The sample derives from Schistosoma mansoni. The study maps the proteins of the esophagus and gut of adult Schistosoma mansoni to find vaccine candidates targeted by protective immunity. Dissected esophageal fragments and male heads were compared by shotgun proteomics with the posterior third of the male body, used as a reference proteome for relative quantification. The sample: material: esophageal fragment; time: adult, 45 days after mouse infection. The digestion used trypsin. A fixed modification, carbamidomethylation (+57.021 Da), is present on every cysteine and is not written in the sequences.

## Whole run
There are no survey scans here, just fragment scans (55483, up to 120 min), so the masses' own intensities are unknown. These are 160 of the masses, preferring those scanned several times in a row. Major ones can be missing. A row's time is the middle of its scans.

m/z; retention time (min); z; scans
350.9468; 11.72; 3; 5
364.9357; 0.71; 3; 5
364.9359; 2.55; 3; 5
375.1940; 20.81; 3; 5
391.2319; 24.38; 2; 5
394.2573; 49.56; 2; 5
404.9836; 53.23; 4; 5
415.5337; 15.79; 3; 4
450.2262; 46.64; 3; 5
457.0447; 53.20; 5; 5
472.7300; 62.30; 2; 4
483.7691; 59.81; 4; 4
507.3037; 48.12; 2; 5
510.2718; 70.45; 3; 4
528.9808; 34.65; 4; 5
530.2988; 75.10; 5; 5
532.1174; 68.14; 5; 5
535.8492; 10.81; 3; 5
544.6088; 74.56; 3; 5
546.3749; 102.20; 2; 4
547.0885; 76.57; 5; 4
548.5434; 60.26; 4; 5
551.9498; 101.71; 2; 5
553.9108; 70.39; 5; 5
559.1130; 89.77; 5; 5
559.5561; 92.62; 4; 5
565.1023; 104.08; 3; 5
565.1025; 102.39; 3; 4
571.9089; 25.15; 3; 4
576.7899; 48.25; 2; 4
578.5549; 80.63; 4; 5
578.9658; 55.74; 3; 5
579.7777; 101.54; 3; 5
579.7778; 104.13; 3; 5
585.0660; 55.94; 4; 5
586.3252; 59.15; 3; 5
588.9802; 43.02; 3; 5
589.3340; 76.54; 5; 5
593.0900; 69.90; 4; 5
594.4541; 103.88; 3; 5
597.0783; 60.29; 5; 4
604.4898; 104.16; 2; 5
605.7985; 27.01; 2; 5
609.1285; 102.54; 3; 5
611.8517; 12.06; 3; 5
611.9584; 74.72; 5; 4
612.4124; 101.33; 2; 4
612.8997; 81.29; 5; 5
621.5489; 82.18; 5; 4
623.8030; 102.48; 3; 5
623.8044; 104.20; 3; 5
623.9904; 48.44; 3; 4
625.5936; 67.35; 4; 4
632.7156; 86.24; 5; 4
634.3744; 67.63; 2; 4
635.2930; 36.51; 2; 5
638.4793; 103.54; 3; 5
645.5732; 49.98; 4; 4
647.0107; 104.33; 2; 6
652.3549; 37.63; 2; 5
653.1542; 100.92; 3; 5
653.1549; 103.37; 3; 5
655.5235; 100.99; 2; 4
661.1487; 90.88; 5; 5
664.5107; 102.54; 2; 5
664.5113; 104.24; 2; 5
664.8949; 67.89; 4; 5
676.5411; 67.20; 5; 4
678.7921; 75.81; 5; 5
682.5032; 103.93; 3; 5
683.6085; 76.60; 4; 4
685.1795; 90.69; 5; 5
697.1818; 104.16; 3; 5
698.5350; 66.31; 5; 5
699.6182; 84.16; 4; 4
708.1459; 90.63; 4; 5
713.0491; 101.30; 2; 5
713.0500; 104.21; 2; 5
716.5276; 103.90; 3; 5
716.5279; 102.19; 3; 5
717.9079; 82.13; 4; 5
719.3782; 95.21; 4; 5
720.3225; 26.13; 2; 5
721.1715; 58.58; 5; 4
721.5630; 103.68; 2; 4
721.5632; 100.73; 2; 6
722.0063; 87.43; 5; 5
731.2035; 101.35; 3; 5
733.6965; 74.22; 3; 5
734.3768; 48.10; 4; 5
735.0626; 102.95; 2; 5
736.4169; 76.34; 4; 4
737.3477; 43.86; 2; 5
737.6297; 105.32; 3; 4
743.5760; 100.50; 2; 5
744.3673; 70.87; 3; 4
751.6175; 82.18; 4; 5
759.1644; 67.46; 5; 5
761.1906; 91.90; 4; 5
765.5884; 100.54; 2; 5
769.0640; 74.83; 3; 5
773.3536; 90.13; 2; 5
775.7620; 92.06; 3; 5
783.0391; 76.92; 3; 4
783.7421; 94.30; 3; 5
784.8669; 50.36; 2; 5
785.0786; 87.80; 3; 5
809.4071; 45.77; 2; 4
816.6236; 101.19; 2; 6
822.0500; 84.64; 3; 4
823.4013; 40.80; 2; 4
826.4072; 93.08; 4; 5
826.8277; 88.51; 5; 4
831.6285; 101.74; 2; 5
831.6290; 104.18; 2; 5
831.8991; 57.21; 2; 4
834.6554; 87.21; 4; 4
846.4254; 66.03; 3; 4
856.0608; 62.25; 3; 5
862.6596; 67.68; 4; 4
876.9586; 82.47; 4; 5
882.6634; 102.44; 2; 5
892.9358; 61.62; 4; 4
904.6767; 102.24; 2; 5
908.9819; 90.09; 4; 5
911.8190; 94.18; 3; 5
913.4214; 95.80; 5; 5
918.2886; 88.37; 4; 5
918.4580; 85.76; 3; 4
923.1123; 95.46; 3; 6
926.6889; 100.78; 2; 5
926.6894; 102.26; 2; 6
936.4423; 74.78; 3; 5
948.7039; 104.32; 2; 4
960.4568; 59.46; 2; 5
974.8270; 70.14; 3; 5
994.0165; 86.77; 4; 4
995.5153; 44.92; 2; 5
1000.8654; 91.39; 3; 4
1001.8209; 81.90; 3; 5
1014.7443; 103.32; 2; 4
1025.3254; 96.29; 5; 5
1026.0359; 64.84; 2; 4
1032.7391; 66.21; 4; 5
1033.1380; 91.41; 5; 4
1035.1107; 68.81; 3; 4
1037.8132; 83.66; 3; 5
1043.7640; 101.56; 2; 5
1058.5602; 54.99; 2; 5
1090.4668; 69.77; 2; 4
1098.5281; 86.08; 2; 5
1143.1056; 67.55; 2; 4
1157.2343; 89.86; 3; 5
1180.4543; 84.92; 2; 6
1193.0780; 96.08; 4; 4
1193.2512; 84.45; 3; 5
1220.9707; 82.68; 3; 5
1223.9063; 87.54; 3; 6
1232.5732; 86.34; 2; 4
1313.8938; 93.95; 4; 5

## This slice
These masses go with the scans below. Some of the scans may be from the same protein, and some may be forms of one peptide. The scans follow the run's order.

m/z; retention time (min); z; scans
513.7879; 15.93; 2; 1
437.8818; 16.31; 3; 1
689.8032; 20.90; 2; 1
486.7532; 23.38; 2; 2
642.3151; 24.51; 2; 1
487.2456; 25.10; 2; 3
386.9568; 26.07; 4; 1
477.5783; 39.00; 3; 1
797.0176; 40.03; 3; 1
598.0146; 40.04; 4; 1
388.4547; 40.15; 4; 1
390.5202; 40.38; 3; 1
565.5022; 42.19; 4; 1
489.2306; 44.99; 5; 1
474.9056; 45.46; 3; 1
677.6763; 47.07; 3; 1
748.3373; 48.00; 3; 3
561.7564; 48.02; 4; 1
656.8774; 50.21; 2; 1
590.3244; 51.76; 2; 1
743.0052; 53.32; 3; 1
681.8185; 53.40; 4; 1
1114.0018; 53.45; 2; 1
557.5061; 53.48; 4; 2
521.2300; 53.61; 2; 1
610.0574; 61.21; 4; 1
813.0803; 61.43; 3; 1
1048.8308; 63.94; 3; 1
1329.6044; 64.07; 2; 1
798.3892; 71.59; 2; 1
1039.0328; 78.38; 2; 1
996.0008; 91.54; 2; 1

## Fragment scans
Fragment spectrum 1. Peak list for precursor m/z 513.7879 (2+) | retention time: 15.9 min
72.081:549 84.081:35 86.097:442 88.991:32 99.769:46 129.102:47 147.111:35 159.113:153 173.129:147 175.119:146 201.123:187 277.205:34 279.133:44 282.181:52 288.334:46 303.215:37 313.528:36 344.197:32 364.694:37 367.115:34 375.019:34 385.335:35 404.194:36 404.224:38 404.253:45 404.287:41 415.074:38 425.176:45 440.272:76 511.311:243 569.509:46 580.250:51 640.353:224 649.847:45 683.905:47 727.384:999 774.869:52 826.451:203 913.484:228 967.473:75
Potential peptides:
* LSVSEAHKR | 0.99
Explained peaks:
72.081  imm. V
84.081  imm. K-NH3
86.097  imm. L/I
173.129  a2
175.119  y1
201.123  b2
282.181  b3-H2O
303.215  y2
425.176  int(SEAH)
440.272  y3
511.311  y4
640.353  y5
727.384  y6
826.451  y7
913.484  y8

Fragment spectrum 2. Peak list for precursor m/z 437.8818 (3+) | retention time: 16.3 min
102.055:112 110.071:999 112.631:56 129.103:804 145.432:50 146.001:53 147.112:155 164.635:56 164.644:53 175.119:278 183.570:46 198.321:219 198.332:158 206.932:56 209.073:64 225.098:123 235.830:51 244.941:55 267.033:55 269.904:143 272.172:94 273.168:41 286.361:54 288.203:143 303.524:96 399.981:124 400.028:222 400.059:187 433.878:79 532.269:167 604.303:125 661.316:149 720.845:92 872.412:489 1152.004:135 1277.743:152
Potential peptides:
* HSSKPNEDELR | 0.99
Explained peaks:
102.055  imm. E
110.071  imm. H
175.119  y1
225.098  b2
288.203  y2
532.269  y4
661.316  y5
872.412  y7

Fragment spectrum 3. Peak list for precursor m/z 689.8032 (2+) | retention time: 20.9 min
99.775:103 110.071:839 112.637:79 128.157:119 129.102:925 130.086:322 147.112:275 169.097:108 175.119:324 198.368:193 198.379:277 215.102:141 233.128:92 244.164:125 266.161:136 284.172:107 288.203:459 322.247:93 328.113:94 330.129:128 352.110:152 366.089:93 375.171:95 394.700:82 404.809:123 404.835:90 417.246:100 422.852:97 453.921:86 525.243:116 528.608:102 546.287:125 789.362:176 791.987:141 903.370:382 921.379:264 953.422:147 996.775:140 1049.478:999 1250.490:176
Potential peptides: no confident match

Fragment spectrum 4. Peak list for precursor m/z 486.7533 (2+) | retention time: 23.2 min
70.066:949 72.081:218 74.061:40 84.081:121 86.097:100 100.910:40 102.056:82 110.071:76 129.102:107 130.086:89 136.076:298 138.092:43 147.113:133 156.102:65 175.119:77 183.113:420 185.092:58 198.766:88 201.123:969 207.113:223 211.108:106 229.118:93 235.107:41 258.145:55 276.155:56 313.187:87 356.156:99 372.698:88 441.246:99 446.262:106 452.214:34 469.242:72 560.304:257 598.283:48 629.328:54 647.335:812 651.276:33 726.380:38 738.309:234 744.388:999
Potential peptides:
* EVPSNGLEK | 0.99
Explained peaks:
70.066  imm. P
72.081  imm. V
84.081  imm. K-NH3
86.097  imm. L/I
102.056  a1
129.102  y1-H2O
130.086  y1-NH3
147.113  y1
185.092  int(PS)
201.123  a2
211.108  b2-H2O
229.118  b2
258.145  y2-H2O
276.155  y2
356.156  int(PSNG)
372.698  y7++
446.262  y4
469.242  int(PSNGL)
560.304  y5
598.283  int(PSNGLE)
629.328  y6-H2O
647.335  y6
726.380  y7-H2O
744.388  y7

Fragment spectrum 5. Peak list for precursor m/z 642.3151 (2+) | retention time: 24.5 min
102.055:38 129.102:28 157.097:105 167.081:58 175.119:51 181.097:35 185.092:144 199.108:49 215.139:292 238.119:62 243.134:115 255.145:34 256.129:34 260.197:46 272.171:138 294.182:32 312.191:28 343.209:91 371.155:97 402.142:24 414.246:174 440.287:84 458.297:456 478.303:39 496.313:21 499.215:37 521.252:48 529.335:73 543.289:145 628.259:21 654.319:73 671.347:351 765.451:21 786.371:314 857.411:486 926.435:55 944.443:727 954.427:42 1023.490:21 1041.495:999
Potential peptides:
* IEPSADQEAAPR | 0.99
Explained peaks:
102.055  imm. E
157.097  int(PS-CO)
167.081  int(PS-H2O)
175.119  y1
185.092  int(PS)
215.139  a2
238.119  int(PSA-H2O)
243.134  b2
255.145  y2-NH3
256.129  int(PSA)
272.171  y2
312.191  a3
343.209  y3
371.155  int(PSAD)
414.246  y4
499.215  int(PSADQ)
521.252  y10++
543.289  y5
628.259  int(PSADQE)
654.319  y6-NH3
671.347  y6
786.371  y7
857.411  y8
926.435  y9-H2O
944.443  y9
1023.490  y10-H2O
1041.495  y10

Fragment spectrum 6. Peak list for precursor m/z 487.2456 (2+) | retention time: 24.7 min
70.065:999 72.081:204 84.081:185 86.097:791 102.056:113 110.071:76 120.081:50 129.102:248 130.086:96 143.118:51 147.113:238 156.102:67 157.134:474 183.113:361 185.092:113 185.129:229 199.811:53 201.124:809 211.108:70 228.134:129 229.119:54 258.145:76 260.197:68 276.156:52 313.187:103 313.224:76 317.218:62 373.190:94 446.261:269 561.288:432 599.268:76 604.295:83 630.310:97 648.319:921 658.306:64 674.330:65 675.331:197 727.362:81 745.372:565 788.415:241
Against scan 4, this peptide measures about 0.98 Da heavier. Recurring here: that scan's b2, y1, y2 and y4. Shifted by that mass, divided by the ion's charge: that scan's y5 to 561.288, y6 to 648.319, y7 to 745.372, y7++ to 373.190.
Potential peptides:
* EVPSN[Deamidated]GLEK | 0.99
Explained peaks:
70.065  imm. P
72.081  imm. V
84.081  imm. K-NH3
86.097  imm. L/I
102.056  a1
129.102  y1-H2O
130.086  y1-NH3
147.113  y1
185.092  int(PS)
201.124  a2
211.108  b2-H2O
229.119  b2
258.145  y2-H2O
276.156  y2
373.190  y7++
446.261  y4
561.288  y5
599.268  int(PSN[Deamidated]GLE)
630.310  y6-H2O
648.319  y6
727.362  y7-H2O
745.372  y7

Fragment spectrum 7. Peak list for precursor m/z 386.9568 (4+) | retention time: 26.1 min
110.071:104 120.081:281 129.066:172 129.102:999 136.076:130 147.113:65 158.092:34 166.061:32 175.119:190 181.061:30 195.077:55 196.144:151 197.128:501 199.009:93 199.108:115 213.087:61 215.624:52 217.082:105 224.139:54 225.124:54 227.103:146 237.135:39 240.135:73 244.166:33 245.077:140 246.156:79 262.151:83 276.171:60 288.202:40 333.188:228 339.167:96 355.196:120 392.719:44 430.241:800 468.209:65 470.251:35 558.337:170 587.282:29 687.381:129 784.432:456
Potential peptides:
* QIDEFKPEKPASR | 0.99
Explained peaks:
120.081  imm. F
158.092  y1-NH3
175.119  y1
199.108  int(PE-CO)
215.624  y4++
217.082  int(DE-CO)
224.139  b2-H2O
225.124  b2-NH3
227.103  int(PE)
245.077  int(DE)
262.151  y2
276.171  int(FK)
333.188  y3
339.167  b3-H2O
355.196  int(KPE)
392.719  y7++
430.241  y4
468.209  b4-H2O
558.337  y5
687.381  y6
784.432  y7

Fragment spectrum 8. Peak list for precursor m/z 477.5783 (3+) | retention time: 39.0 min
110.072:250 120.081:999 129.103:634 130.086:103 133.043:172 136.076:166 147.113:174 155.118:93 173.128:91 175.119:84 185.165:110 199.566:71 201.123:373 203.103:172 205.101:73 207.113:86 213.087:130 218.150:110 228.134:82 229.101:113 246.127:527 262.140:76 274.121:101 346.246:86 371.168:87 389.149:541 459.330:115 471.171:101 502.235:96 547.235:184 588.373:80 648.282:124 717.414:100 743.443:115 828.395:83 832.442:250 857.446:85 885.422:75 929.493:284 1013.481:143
Potential peptides:
* CLDIPDEEIKAK | 0.99
Explained peaks:
129.103  y1-H2O
130.086  y1-NH3
133.043  a1
147.113  y1
201.123  y2-NH3
213.087  int(PD)
218.150  y2
246.127  a2
274.121  b2
346.246  y3
389.149  b3
459.330  y4
471.171  int(PDEE)
502.235  b4
588.373  y5
717.414  y6
832.442  y7
929.493  y8

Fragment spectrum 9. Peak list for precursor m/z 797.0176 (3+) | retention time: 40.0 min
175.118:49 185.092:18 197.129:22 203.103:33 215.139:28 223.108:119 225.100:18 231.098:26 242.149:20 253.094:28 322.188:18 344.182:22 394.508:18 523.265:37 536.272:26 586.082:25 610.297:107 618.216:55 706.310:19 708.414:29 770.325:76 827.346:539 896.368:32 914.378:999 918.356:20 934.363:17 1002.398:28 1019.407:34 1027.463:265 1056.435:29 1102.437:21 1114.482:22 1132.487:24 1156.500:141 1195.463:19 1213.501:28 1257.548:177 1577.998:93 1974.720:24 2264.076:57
Potential peptides:
* SYDHDKDGTLTELSGCSSNFR | 0.99
Explained peaks:
175.118  y1
197.129  int(TL-H2O)
203.103  int(TE-CO)
215.139  int(TL)
223.108  a2
225.100  int(DH-CO)
231.098  int(TE)
253.094  int(DH)
322.188  y2
344.182  int(LTE)
523.265  y4
610.297  y5
618.216  b5
770.325  y6
827.346  y7
896.368  y8-H2O
914.378  y8
918.356  b8
1019.407  b9
1027.463  y9
1114.482  b10-H2O
1132.487  b10
1156.500  y10
1257.548  y11

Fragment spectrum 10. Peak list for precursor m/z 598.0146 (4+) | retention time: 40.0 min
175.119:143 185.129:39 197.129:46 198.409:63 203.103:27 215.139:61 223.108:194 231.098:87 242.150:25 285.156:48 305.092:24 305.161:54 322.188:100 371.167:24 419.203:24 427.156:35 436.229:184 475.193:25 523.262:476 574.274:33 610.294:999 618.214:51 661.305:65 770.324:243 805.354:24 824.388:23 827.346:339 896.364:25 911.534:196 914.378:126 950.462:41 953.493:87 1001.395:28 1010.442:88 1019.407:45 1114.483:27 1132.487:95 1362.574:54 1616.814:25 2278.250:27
Same neutral mass as scan 9, in a different charge state and at about the same time. Recurring here: that scan's b10, y1, y2, y4, y5, y6, y7 and y8.
Potential peptides:
* SYDHDKDGTLTELSGCSSNFR | 0.99
Explained peaks:
175.119  y1
197.129  int(TL-H2O)
203.103  int(TE-CO)
215.139  int(TL)
223.108  a2
231.098  int(TE)
305.092  int(SGC)
305.161  y2-NH3
322.188  y2
419.203  y3-NH3
436.229  y3
523.262  y4
610.294  y5
618.214  b5
770.324  y6
827.346  y7
896.364  y8-H2O
914.378  y8
1001.395  b9-H2O
1010.442  y9-NH3
1019.407  b9
1114.483  b10-H2O
1132.487  b10
1362.574  b12

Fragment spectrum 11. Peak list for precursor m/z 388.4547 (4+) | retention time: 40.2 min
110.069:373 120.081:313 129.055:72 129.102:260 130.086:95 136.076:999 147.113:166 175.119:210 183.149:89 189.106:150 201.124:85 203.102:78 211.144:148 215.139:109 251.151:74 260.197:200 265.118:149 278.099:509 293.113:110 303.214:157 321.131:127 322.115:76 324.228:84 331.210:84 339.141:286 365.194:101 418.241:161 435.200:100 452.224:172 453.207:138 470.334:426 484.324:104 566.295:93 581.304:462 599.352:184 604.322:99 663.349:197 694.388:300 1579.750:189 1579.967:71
Potential peptides:
* SNHLIYEIYDRK | 0.99
Explained peaks:
110.069  imm. H
129.102  y1-H2O
130.086  y1-NH3
136.076  imm. Y
147.113  y1
251.151  int(HL)
265.118  int(YE-CO)
293.113  int(YE)
303.214  y2
321.131  b3-H2O
322.115  b3-NH3
339.141  b3
365.194  int(NHL)
418.241  y3
435.200  b4-NH3
452.224  b4
581.304  y4
694.388  y5

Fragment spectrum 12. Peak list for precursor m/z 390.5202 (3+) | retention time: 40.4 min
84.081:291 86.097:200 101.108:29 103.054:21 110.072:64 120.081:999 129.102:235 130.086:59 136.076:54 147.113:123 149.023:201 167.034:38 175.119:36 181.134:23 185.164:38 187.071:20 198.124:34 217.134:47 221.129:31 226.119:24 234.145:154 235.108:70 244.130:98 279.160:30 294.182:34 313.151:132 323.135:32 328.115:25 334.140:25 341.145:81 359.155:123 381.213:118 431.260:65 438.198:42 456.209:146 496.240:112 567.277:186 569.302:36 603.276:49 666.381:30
Potential peptides:
* KDDPFADFSK | 0.99
Explained peaks:
84.081  imm. K-NH3
101.108  a1
120.081  imm. F
129.102  y1-H2O
130.086  y1-NH3
147.113  y1
187.071  int(AD)
226.119  b2-H2O
234.145  y2
235.108  int(FS)
244.130  b2
328.115  int(DDP)
334.140  int(FAD)
341.145  b3-H2O
359.155  b3
381.213  y3
438.198  b4-H2O
456.209  b4
496.240  y4
567.277  y5
603.276  b5

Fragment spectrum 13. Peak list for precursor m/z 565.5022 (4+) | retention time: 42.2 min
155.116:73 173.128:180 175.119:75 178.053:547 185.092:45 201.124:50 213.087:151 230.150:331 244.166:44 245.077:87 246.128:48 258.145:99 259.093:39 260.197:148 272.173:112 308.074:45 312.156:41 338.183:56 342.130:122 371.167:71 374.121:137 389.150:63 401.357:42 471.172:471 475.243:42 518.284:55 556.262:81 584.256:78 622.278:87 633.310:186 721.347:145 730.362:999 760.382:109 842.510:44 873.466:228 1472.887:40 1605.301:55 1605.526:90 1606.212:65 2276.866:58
Potential peptides:
* SIHHM[Oxidation]VCM[Oxidation]CLDIPDEEIK | 0.99
Explained peaks:
173.128  a2
201.124  b2
260.197  y2
338.183  b3
342.130  int(PDE)
374.121  int(DEE)
389.150  int(CLD)
471.172  int(PDEE)
475.243  b4
518.284  y4
584.256  int(PDEEI)
622.278  b5
633.310  y5
721.347  b6
730.362  y6

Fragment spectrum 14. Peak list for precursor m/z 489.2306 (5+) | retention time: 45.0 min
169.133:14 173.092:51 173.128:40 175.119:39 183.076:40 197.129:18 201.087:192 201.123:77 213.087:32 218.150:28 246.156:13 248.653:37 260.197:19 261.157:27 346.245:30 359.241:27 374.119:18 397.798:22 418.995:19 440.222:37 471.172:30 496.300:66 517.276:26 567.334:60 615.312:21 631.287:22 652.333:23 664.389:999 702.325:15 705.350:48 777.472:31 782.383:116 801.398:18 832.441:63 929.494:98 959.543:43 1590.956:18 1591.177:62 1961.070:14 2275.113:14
Against scan 8, the neutral mass is about 1011.40 Da heavier. The peaks in common include scan 8's y2, y3, y7 and y8.
Potential peptides:
* SIHHMVCM[Oxidation]CLDIPDEEIKAK | 0.85
Explained peaks:
173.128  a2
201.123  b2
218.150  y2
346.245  y3
702.325  y17+++
705.350  b6
832.441  y7
929.494  y8

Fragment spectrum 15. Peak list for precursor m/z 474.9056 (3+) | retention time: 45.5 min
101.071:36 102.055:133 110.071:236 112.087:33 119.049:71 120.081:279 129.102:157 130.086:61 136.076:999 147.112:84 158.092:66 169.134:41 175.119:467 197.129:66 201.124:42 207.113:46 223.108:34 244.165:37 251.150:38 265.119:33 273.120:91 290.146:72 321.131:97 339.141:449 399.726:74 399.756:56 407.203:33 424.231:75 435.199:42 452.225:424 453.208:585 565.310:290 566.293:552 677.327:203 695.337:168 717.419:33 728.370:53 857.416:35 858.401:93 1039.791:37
Against scan 11, the neutral mass is about 128.09 Da lighter. The peaks in common include scan 11's b3 and b4. Moved by the same mass: scan 11's y2 to 175.119 (y1 here), y3 to 290.146 (y2 here), y4 to 453.208 (y3 here), y5 to 566.293 (y4 here).
Potential peptides:
* SNHLIYEIYDR | 0.99
Explained peaks:
102.055  imm. E
110.071  imm. H
112.087  imm. R-NH3
136.076  imm. Y
158.092  y1-NH3
175.119  y1
251.150  int(HL)
273.120  y2-NH3
290.146  y2
321.131  b3-H2O
339.141  b3
424.231  a4
435.199  b4-NH3
452.225  b4
453.208  y3
565.310  b5
566.293  y4
677.327  y5-H2O
695.337  y5
728.370  b6
857.416  b7
858.401  y6

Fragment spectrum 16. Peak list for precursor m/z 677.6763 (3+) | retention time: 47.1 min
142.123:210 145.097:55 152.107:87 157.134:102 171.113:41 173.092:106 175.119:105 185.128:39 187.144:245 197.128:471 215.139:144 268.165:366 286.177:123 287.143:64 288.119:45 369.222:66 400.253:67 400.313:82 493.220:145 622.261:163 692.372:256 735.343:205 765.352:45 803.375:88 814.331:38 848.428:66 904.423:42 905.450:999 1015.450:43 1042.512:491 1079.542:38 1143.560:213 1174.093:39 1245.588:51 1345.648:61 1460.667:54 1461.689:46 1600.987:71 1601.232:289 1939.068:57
Potential peptides:
* LTALTADTTTHGLLEACSR | 0.99
Explained peaks:
145.097  int(TA-CO)
157.134  int(AL-CO)
171.113  int(GL)
173.092  int(TA)
175.119  y1
185.128  int(AL)
187.144  a2
197.128  b2-H2O
215.139  b2
268.165  b3-H2O
286.177  b3
288.119  int(TAD)
493.220  y4
622.261  y5
735.343  y6
848.428  y7
905.450  y8
1042.512  y9
1143.560  y10
1345.648  y12
1460.667  y13

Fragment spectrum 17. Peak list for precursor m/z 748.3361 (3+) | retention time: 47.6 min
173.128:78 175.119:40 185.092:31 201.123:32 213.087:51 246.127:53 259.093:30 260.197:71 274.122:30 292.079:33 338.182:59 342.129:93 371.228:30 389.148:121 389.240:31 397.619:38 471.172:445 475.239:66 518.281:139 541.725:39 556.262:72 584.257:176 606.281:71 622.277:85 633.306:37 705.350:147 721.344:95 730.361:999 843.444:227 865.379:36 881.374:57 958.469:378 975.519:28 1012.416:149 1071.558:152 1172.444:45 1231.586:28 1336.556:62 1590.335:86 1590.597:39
Compared with scan 13, this peptide measures about 15.99 Da lighter. Shared peaks include scan 13's b3, b4, b5, b6, y2, y4, y5 and y6.
Potential peptides:
* SIHHM[Oxidation]VCMCLDIPDEEIK | 0.80
* SIHHMVCM[Oxidation]CLDIPDEEIK | 0.15
Localization is not certain.
Explained peaks for the first candidate:
173.128  a2
185.092  int(PD-CO)
201.123  b2
213.087  int(PD)
246.127  int(CL-CO)
259.093  int(EE)
260.197  y2
274.122  int(CL)
292.079  int(CM)
338.182  b3
342.129  int(PDE)
371.228  y3-H2O
389.148  int(CLD)
389.240  y3
471.172  int(PDEE)
475.239  b4
518.281  y4
584.257  int(PDEEI)
622.277  b5
633.306  y5
721.344  b6
730.361  y6
843.444  y7
881.374  b7
958.469  y8
1012.416  b8
1071.558  y9
1172.444  b9
1231.586  y10
1336.556  b11-CH4SO

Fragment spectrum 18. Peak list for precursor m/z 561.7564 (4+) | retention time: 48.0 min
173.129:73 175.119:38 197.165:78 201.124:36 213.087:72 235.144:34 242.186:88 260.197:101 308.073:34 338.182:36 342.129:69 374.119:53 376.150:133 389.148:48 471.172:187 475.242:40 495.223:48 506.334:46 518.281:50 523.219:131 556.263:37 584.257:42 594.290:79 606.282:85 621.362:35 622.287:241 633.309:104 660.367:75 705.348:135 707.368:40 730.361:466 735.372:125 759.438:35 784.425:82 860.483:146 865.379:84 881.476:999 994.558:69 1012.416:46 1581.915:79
Potential peptides:
* SIHHMVCM[Oxidation]CLDIPDEEIK picked at isotope +1 | 0.99
Explained peaks:
173.129  a2
201.124  b2
242.186  y2-H2O
260.197  y2
338.182  b3
342.129  int(PDE)
374.119  int(DEE)
389.148  int(CLD)
471.172  int(PDEE)
475.242  b4
518.281  y4
584.257  int(PDEEI)
606.282  b5
633.309  y5
705.348  b6
730.361  y6
865.379  b7
1012.416  b8

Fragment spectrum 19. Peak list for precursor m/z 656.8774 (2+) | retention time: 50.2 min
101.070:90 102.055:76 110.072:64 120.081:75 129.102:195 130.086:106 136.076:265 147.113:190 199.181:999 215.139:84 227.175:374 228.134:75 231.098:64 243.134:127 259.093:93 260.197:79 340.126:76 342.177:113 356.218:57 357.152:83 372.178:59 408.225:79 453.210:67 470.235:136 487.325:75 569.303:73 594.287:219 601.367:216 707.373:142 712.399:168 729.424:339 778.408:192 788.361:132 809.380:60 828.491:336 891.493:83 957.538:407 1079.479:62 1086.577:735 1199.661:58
Potential peptides:
* LLEEVQNNLIK | 0.99
Explained peaks:
101.070  imm. Q
102.055  imm. E
129.102  y1-H2O
130.086  y1-NH3
147.113  y1
199.181  a2
215.139  int(LE-CO)
227.175  b2
228.134  int(VQ)
231.098  int(EE-CO)
243.134  int(LE)
259.093  int(EE)
260.197  y2
342.177  int(VQN)
356.218  b3
357.152  int(QNN)
372.178  int(LEE)
470.235  int(QNNL)
487.325  y4
601.367  y5
729.424  y6
828.491  y7
957.538  y8
1086.577  y9
1199.661  y10
Probable second peptide in the scan: IKEADCAYQIAIGENFK/3 at m/z 657.33, with y3 408.225, y5 594.287, y6 707.373, y7 778.408, b7 788.361, y8 891.493, b9 1079.479

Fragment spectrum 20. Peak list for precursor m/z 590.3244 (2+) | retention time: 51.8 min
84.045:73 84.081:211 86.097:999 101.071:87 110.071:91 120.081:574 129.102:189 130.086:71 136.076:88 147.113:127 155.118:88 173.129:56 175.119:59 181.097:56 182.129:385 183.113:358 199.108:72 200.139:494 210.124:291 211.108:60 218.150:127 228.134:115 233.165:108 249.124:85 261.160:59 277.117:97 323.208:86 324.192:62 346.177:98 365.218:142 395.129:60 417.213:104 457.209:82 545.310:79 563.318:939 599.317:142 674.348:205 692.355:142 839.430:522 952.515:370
Potential peptides:
* QVIFEPTFAK | 0.99
Explained peaks:
84.045  imm. E-H2O
84.081  imm. K-NH3
86.097  imm. L/I
101.071  a1
120.081  imm. F
129.102  y1-H2O
130.086  y1-NH3
147.113  y1
181.097  int(PT-H2O)
199.108  int(PT)
200.139  a2
210.124  b2-H2O
211.108  b2-NH3
218.150  y2
228.134  b2
233.165  int(IF-CO)
249.124  int(TF)
261.160  int(IF)
277.117  int(FE)
323.208  b3-H2O
324.192  b3-NH3
346.177  int(PTF)
365.218  y3
417.213  int(PTFA)
545.310  y5-H2O
563.318  y5
599.317  b5-H2O
674.348  y6-H2O
692.355  y6
839.430  y7
952.515  y8

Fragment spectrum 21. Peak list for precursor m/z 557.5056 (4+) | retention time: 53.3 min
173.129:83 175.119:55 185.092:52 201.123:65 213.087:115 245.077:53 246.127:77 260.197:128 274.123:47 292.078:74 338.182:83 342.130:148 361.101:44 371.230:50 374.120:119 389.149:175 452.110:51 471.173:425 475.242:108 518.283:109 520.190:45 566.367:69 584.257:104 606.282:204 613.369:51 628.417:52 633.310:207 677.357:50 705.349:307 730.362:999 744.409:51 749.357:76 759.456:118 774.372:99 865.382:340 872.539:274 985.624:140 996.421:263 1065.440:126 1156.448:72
Against scan 13, this peptide measures about 31.99 Da lighter. The peaks in common include that scan's b2, b3, b4, y2, y4, y5 and y6.
Potential peptides:
* SIHHMVCMCLDIPDEEIK | 0.99
Explained peaks:
173.129  a2
185.092  int(PD-CO)
201.123  b2
213.087  int(PD)
245.077  int(DE)
246.127  int(CL-CO)
260.197  y2
274.123  int(CL)
292.078  int(CM)
338.182  b3
342.130  int(PDE)
371.230  y3-H2O
374.120  int(DEE)
389.149  int(CLD)
452.110  int(CMC)
471.173  int(PDEE)
475.242  b4
518.283  y4
520.190  int(MCLD)
584.257  int(PDEEI)
606.282  b5
633.310  y5
677.357  a6
705.349  b6
730.362  y6
865.382  b7
996.421  b8
1156.448  b9

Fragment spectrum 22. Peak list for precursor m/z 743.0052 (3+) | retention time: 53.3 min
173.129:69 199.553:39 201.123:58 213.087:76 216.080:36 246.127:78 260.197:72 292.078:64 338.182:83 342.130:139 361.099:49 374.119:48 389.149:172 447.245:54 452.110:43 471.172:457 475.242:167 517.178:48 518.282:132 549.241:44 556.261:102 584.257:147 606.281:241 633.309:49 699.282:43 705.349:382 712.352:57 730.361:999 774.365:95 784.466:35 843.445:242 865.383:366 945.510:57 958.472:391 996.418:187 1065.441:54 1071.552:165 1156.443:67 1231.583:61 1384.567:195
The same neutral mass as scan 21, at another charge and at about the same time. The peaks in common include that scan's b6, b7, b8, b9, y2, y4, y5 and y6.
Potential peptides:
* SIHHMVCMCLDIPDEEIK | 0.99
Explained peaks:
173.129  a2
201.123  b2
213.087  int(PD)
260.197  y2
292.078  int(CM)
338.182  b3
342.130  int(PDE)
374.119  int(DEE)
389.149  int(CLD)
447.245  a4
452.110  int(CMC)
471.172  int(PDEE)
475.242  b4
518.282  y4
584.257  int(PDEEI)
606.281  b5
633.309  y5
705.349  b6
712.352  y6-H2O
730.361  y6
843.445  y7
865.383  b7
958.472  y8
996.418  b8
1071.552  y9
1156.443  b9
1231.583  y10
1384.567  b11

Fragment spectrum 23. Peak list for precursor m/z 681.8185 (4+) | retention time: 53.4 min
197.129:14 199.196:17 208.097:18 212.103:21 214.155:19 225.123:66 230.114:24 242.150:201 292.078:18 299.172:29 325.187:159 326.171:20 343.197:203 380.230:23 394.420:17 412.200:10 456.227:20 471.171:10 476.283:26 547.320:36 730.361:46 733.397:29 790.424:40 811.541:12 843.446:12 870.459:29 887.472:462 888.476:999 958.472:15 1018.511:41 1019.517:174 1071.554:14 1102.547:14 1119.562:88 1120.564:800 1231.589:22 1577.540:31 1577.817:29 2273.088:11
Compared with scan 22, this peptide measures about 497.25 Da heavier. Recurring here: that scan's y6, y7, y8, y9 and y10.
Potential peptides:
* LHSKSIHHM[Oxidation]VCM[Oxidation]CLDIPDEEIK | 0.60
Explained peaks:
325.187  b6-NH3++
730.361  y6
843.446  y7
958.472  y8
1071.554  y9
1231.589  y10
Probable second peptide in the scan: IQTMPGWASTLR/2 at m/z 680.86, with b2 242.150, b3 343.197, y4 476.283, y5 547.320, y6 733.397, y7 790.424, y8 887.472, y9 1018.511, y10 1119.562

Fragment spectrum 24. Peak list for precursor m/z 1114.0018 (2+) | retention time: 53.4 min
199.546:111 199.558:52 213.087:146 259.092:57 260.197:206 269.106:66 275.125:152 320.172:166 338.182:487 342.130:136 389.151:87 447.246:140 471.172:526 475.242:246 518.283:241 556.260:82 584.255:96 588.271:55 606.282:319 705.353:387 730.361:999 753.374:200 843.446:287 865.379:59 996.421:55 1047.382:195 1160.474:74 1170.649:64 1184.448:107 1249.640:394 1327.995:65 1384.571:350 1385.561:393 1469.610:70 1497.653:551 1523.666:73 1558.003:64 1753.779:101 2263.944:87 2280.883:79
The same neutral mass as scan 21, in a different charge state and at about the same time. Shared peaks include scan 21's b4, b5, b6, b7, b8, y2, y4 and y6.
Potential peptides:
* SIHHMVCMCLDIPDEEIK | 0.99
Explained peaks:
213.087  int(PD)
259.092  int(EE)
260.197  y2
269.106  int(HM)
275.125  int(HH)
320.172  b3-H2O
338.182  b3
342.130  int(PDE)
389.151  int(CLD)
447.246  a4
471.172  int(PDEE)
475.242  b4
518.283  y4
584.255  int(PDEEI)
588.271  b5-H2O
606.282  b5
705.353  b6
730.361  y6
843.446  y7
865.379  b7
996.421  b8
1384.571  b11
1497.653  b12

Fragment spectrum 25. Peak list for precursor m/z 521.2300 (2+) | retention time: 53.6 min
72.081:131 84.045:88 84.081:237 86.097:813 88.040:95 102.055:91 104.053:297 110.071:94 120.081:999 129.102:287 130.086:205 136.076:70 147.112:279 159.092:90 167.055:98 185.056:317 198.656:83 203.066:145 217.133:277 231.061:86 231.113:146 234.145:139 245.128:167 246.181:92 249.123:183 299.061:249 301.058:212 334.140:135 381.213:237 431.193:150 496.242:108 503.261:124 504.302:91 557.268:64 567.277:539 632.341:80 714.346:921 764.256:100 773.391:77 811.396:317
Compared with scan 12, the neutral mass is about 128.09 Da lighter. Recurring here: scan 12's y1, y2, y3, y4 and y5. Shifted by that mass: that scan's b3 to 231.061 (b2 here).
Potential peptides:
* DDPFADFSK | 0.99
Explained peaks:
84.081  imm. K-NH3
88.040  a1
120.081  imm. F
129.102  y1-H2O
130.086  y1-NH3
147.112  y1
203.066  a2
217.133  int(PF-CO)
231.061  b2
234.145  y2
245.128  int(PF)
334.140  int(FAD)
381.213  y3
431.193  int(DPFA)
496.242  y4
567.277  y5
714.346  y6
811.396  y7

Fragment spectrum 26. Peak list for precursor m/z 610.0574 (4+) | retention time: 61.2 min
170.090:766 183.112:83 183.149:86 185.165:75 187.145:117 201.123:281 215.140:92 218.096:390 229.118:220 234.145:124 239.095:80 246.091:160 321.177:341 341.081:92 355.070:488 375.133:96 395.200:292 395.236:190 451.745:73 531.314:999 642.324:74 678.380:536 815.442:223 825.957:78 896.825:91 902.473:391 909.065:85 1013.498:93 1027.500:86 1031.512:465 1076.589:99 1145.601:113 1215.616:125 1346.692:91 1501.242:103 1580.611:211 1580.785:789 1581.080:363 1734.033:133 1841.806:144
Potential peptides:
* NMEVIKDNFTTIESHFPISSK | 0.99
Explained peaks:
183.112  int(IS-H2O)
187.145  int(TI-CO)
201.123  int(IS)
215.140  int(TI)
218.096  a2
229.118  int(EV)
234.145  y2
246.091  b2
321.177  y3
375.133  b3
451.745  y8++
531.314  y5
678.380  y6
815.442  y7
902.473  y8
1013.498  y9-H2O
1031.512  y9
1346.692  y12

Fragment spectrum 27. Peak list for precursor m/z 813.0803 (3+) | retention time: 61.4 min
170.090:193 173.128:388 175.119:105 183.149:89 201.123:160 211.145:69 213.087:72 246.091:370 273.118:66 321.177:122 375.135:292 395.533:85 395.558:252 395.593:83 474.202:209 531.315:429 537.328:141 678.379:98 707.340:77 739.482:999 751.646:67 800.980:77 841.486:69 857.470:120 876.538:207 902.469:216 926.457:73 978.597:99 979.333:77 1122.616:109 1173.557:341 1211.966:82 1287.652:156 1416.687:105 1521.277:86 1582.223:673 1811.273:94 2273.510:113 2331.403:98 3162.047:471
Same neutral mass as scan 26, in a different charge state and at about the same time. Shared peaks include scan 26's b2, b3, y3, y5, y6 and y8.
Potential peptides:
* NMEVIKDNFTTIESHFPISSK | 0.90
Explained peaks:
246.091  b2
321.177  y3
375.135  b3
474.202  b4
531.315  y5
678.379  y6
902.469  y8

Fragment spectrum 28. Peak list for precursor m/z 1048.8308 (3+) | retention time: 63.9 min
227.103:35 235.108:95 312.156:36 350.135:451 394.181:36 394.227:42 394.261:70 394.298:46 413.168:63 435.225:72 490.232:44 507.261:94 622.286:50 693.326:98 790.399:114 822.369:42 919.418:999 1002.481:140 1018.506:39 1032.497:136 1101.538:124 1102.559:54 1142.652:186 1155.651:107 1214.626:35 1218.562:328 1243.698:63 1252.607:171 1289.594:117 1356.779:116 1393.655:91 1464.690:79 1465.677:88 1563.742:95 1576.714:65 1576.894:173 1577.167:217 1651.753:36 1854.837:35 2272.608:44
Potential peptides:
* YADLPWIAHGQPDVYEAGELPEADQTMK | 0.90
Explained peaks:
227.103  int(PE)
235.108  b2
312.156  int(PDV)
350.135  b3
394.181  int(AHGQ)
413.168  int(PEAD)
490.232  y4-NH3
507.261  y4
622.286  y5
693.326  y6
822.369  y7
919.418  y8
1032.497  y9
1218.562  y11
1252.607  b11
1289.594  y12
1464.690  b13
1563.742  b14

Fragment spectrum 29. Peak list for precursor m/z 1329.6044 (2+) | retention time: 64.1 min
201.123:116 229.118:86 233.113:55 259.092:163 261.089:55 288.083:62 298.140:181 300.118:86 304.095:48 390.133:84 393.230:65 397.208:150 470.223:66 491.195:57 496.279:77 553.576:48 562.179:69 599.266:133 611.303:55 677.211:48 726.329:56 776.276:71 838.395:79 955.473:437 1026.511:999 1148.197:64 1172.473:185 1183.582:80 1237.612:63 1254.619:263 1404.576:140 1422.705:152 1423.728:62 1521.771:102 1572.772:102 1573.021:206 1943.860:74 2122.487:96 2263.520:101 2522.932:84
Potential peptides:
* EVPSN[Deamidated]GLEKEVAPAEVVDDGMEEVD | 0.80
Explained peaks:
201.123  a2
229.118  b2
233.113  y2
288.083  int(DDG)
298.140  int(PAE)
300.118  int(PSN[Deamidated])
304.095  int(DGM)
390.133  int(MEE)
397.208  int(EVAP)
470.223  int(PSN[Deamidated]GL)
491.195  y4
496.279  int(PAEVV)
599.266  int(PSN[Deamidated]GLE)
611.303  int(PAEVVD)
776.276  y7-H2O
955.473  b9
1183.582  b11
1254.619  b12
1404.576  y13
1422.705  b14
1943.860  y18-NH3

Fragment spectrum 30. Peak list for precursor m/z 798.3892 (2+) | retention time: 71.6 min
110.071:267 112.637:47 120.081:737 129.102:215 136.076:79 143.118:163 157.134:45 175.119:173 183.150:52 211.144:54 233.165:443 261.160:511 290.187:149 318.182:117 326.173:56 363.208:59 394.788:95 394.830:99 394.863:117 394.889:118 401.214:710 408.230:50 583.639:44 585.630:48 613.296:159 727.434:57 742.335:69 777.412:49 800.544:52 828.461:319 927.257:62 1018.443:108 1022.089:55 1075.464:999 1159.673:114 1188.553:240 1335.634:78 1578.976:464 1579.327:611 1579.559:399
Potential peptides:
* LFFIGFEEPDPER | 0.99
Explained peaks:
120.081  imm. F
175.119  y1
233.165  a2
261.160  b2
318.182  int(FIG)
401.214  y3
408.230  b3
613.296  y5
742.335  y6
1018.443  y8
1075.464  y9
1188.553  y10
1335.634  y11

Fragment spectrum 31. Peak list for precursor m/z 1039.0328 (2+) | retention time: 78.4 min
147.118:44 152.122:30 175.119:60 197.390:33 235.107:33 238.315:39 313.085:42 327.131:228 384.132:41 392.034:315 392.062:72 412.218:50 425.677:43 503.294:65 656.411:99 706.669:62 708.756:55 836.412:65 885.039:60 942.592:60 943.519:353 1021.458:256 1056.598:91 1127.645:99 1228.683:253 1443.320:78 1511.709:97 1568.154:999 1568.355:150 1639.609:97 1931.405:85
Potential peptides:
* DFFPNDITALGTEAPLISR | 0.90
Explained peaks:
175.119  y1
235.107  a2
327.131  int(PND)
656.411  y6
943.519  y9
1021.458  b9
1056.598  y10
1127.645  y11
1228.683  y12

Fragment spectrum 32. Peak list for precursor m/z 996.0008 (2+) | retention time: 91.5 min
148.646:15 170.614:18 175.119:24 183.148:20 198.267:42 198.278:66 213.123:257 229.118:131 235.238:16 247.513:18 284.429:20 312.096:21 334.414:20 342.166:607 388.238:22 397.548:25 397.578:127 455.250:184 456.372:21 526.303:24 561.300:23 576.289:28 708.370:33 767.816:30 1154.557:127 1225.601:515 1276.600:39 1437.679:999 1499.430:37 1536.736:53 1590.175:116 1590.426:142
Potential peptides:
* [Acetyl]-AVELVPDAPWYFGEISR | 0.99
Explained peaks:
175.119  y1
213.123  b2
229.118  int(VE)
342.166  b3
455.250  b4
561.300  y5
708.370  y6
1154.557  y9
1225.601  y10
1437.679  y12
1536.736  y13

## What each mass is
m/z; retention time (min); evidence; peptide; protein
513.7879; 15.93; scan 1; LSVSEAHKR; Putative dynactin subunit (A0A3Q0KGS9)
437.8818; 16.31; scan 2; HSSKPNEDELR; La-related protein 7 (A0A3Q0KCZ6)
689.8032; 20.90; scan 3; no label; -
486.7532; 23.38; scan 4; EVPSNGLEK; Putative heat shock protein (A0A3Q0KHG3)
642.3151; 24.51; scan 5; IEPSADQEAAPR; Vesicular integral-membrane protein vip36 (Mannose-binding lectin 2)-related (G4M103)
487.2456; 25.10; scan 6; EVPSN[Deamidated]GLEK; Putative heat shock protein (A0A3Q0KHG3)
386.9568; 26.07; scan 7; QIDEFKPEKPASR; Putative dynactin subunit (A0A3Q0KGS9)
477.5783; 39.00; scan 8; CLDIPDEEIKAK; Putative heat shock protein (A0A3Q0KHG3)
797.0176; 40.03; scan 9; SYDHDKDGTLTELSGCSSNFR; Vesicular integral-membrane protein vip36 (Mannose-binding lectin 2)-related (G4M103)
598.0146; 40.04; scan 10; SYDHDKDGTLTELSGCSSNFR; Vesicular integral-membrane protein vip36 (Mannose-binding lectin 2)-related (G4M103)
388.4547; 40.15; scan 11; SNHLIYEIYDRK; Putative dynactin subunit (A0A3Q0KGS9)
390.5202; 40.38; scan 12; KDDPFADFSK; Vesicular integral-membrane protein vip36 (Mannose-binding lectin 2)-related (G4M103)
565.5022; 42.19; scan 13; SIHHM[Oxidation]VCM[Oxidation]CLDIPDEEIK; Putative heat shock protein (A0A3Q0KHG3)
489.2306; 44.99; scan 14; SIHHMVCM[Oxidation]CLDIPDEEIKAK; Putative heat shock protein (A0A3Q0KHG3)
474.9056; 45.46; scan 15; SNHLIYEIYDR; Putative dynactin subunit (A0A3Q0KGS9)
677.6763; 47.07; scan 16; LTALTADTTTHGLLEACSR; Putative dynactin subunit (A0A3Q0KGS9)
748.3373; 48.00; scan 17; SIHHM[Oxidation]VCMCLDIPDEEIK (site uncertain); Putative heat shock protein (A0A3Q0KHG3)
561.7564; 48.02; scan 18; SIHHMVCM[Oxidation]CLDIPDEEIK picked at isotope +1; Putative heat shock protein (A0A3Q0KHG3)
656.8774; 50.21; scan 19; LLEEVQNNLIK; Putative dynactin subunit (A0A3Q0KGS9)
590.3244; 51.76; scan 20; QVIFEPTFAK; Programmed cell death protein 10 (C4Q5Z1)
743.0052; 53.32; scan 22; SIHHMVCMCLDIPDEEIK; Putative heat shock protein (A0A3Q0KHG3)
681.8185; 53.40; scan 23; LHSKSIHHM[Oxidation]VCM[Oxidation]CLDIPDEEIK (uncertain); Putative heat shock protein (A0A3Q0KHG3), if the peptide is right
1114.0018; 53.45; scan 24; SIHHMVCMCLDIPDEEIK; Putative heat shock protein (A0A3Q0KHG3)
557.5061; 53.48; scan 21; SIHHMVCMCLDIPDEEIK; Putative heat shock protein (A0A3Q0KHG3)
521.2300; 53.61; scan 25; DDPFADFSK; Vesicular integral-membrane protein vip36 (Mannose-binding lectin 2)-related (G4M103)
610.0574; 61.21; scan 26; NMEVIKDNFTTIESHFPISSK; Putative dynactin subunit (A0A3Q0KGS9)
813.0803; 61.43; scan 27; NMEVIKDNFTTIESHFPISSK; Putative dynactin subunit (A0A3Q0KGS9)
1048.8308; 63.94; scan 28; YADLPWIAHGQPDVYEAGELPEADQTMK; Putative dynactin subunit (A0A3Q0KGS9)
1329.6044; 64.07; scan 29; EVPSN[Deamidated]GLEKEVAPAEVVDDGMEEVD (uncertain); Putative heat shock protein (A0A3Q0KHG3), if the peptide is right
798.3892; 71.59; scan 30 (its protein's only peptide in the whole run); LFFIGFEEPDPER; Similar to Serine-rich adhesin for platelets (A0A3Q0KQ10) (rests on one peptide)
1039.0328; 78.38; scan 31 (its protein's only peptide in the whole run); DFFPNDITALGTEAPLISR; Pentatricopeptide repeat-containing protein (G4LVD3) (rests on one peptide)
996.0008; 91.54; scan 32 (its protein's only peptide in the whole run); [Acetyl]-AVELVPDAPWYFGEISR; Adapter molecule crk, putative (A0A3Q0KBD2) (rests on one peptide)

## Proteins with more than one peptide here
- Scans 1, 7, 11, 15, 16, 19, 26, 27 and 28: 8 peptides of Putative dynactin subunit (A0A3Q0KGS9). These scans cover residues 7-34, 51-59, 179-191, 196-207, 240-258 and 365-396 of its 396 residues.
- Scans 4, 6, 8, 13, 14, 17, 18, 21, 22 and 24: 4 peptides of Putative heat shock protein (A0A3Q0KHG3). These scans cover residues 674-702 of its 718 residues. Scans 23 and 29 may belong here too.
- Scans 5, 9, 10, 12 and 25: 4 peptides of Vesicular integral-membrane protein vip36 (Mannose-binding lectin 2)-related (G4M103). These scans cover residues 145-165 and 238-259 of its 308 residues.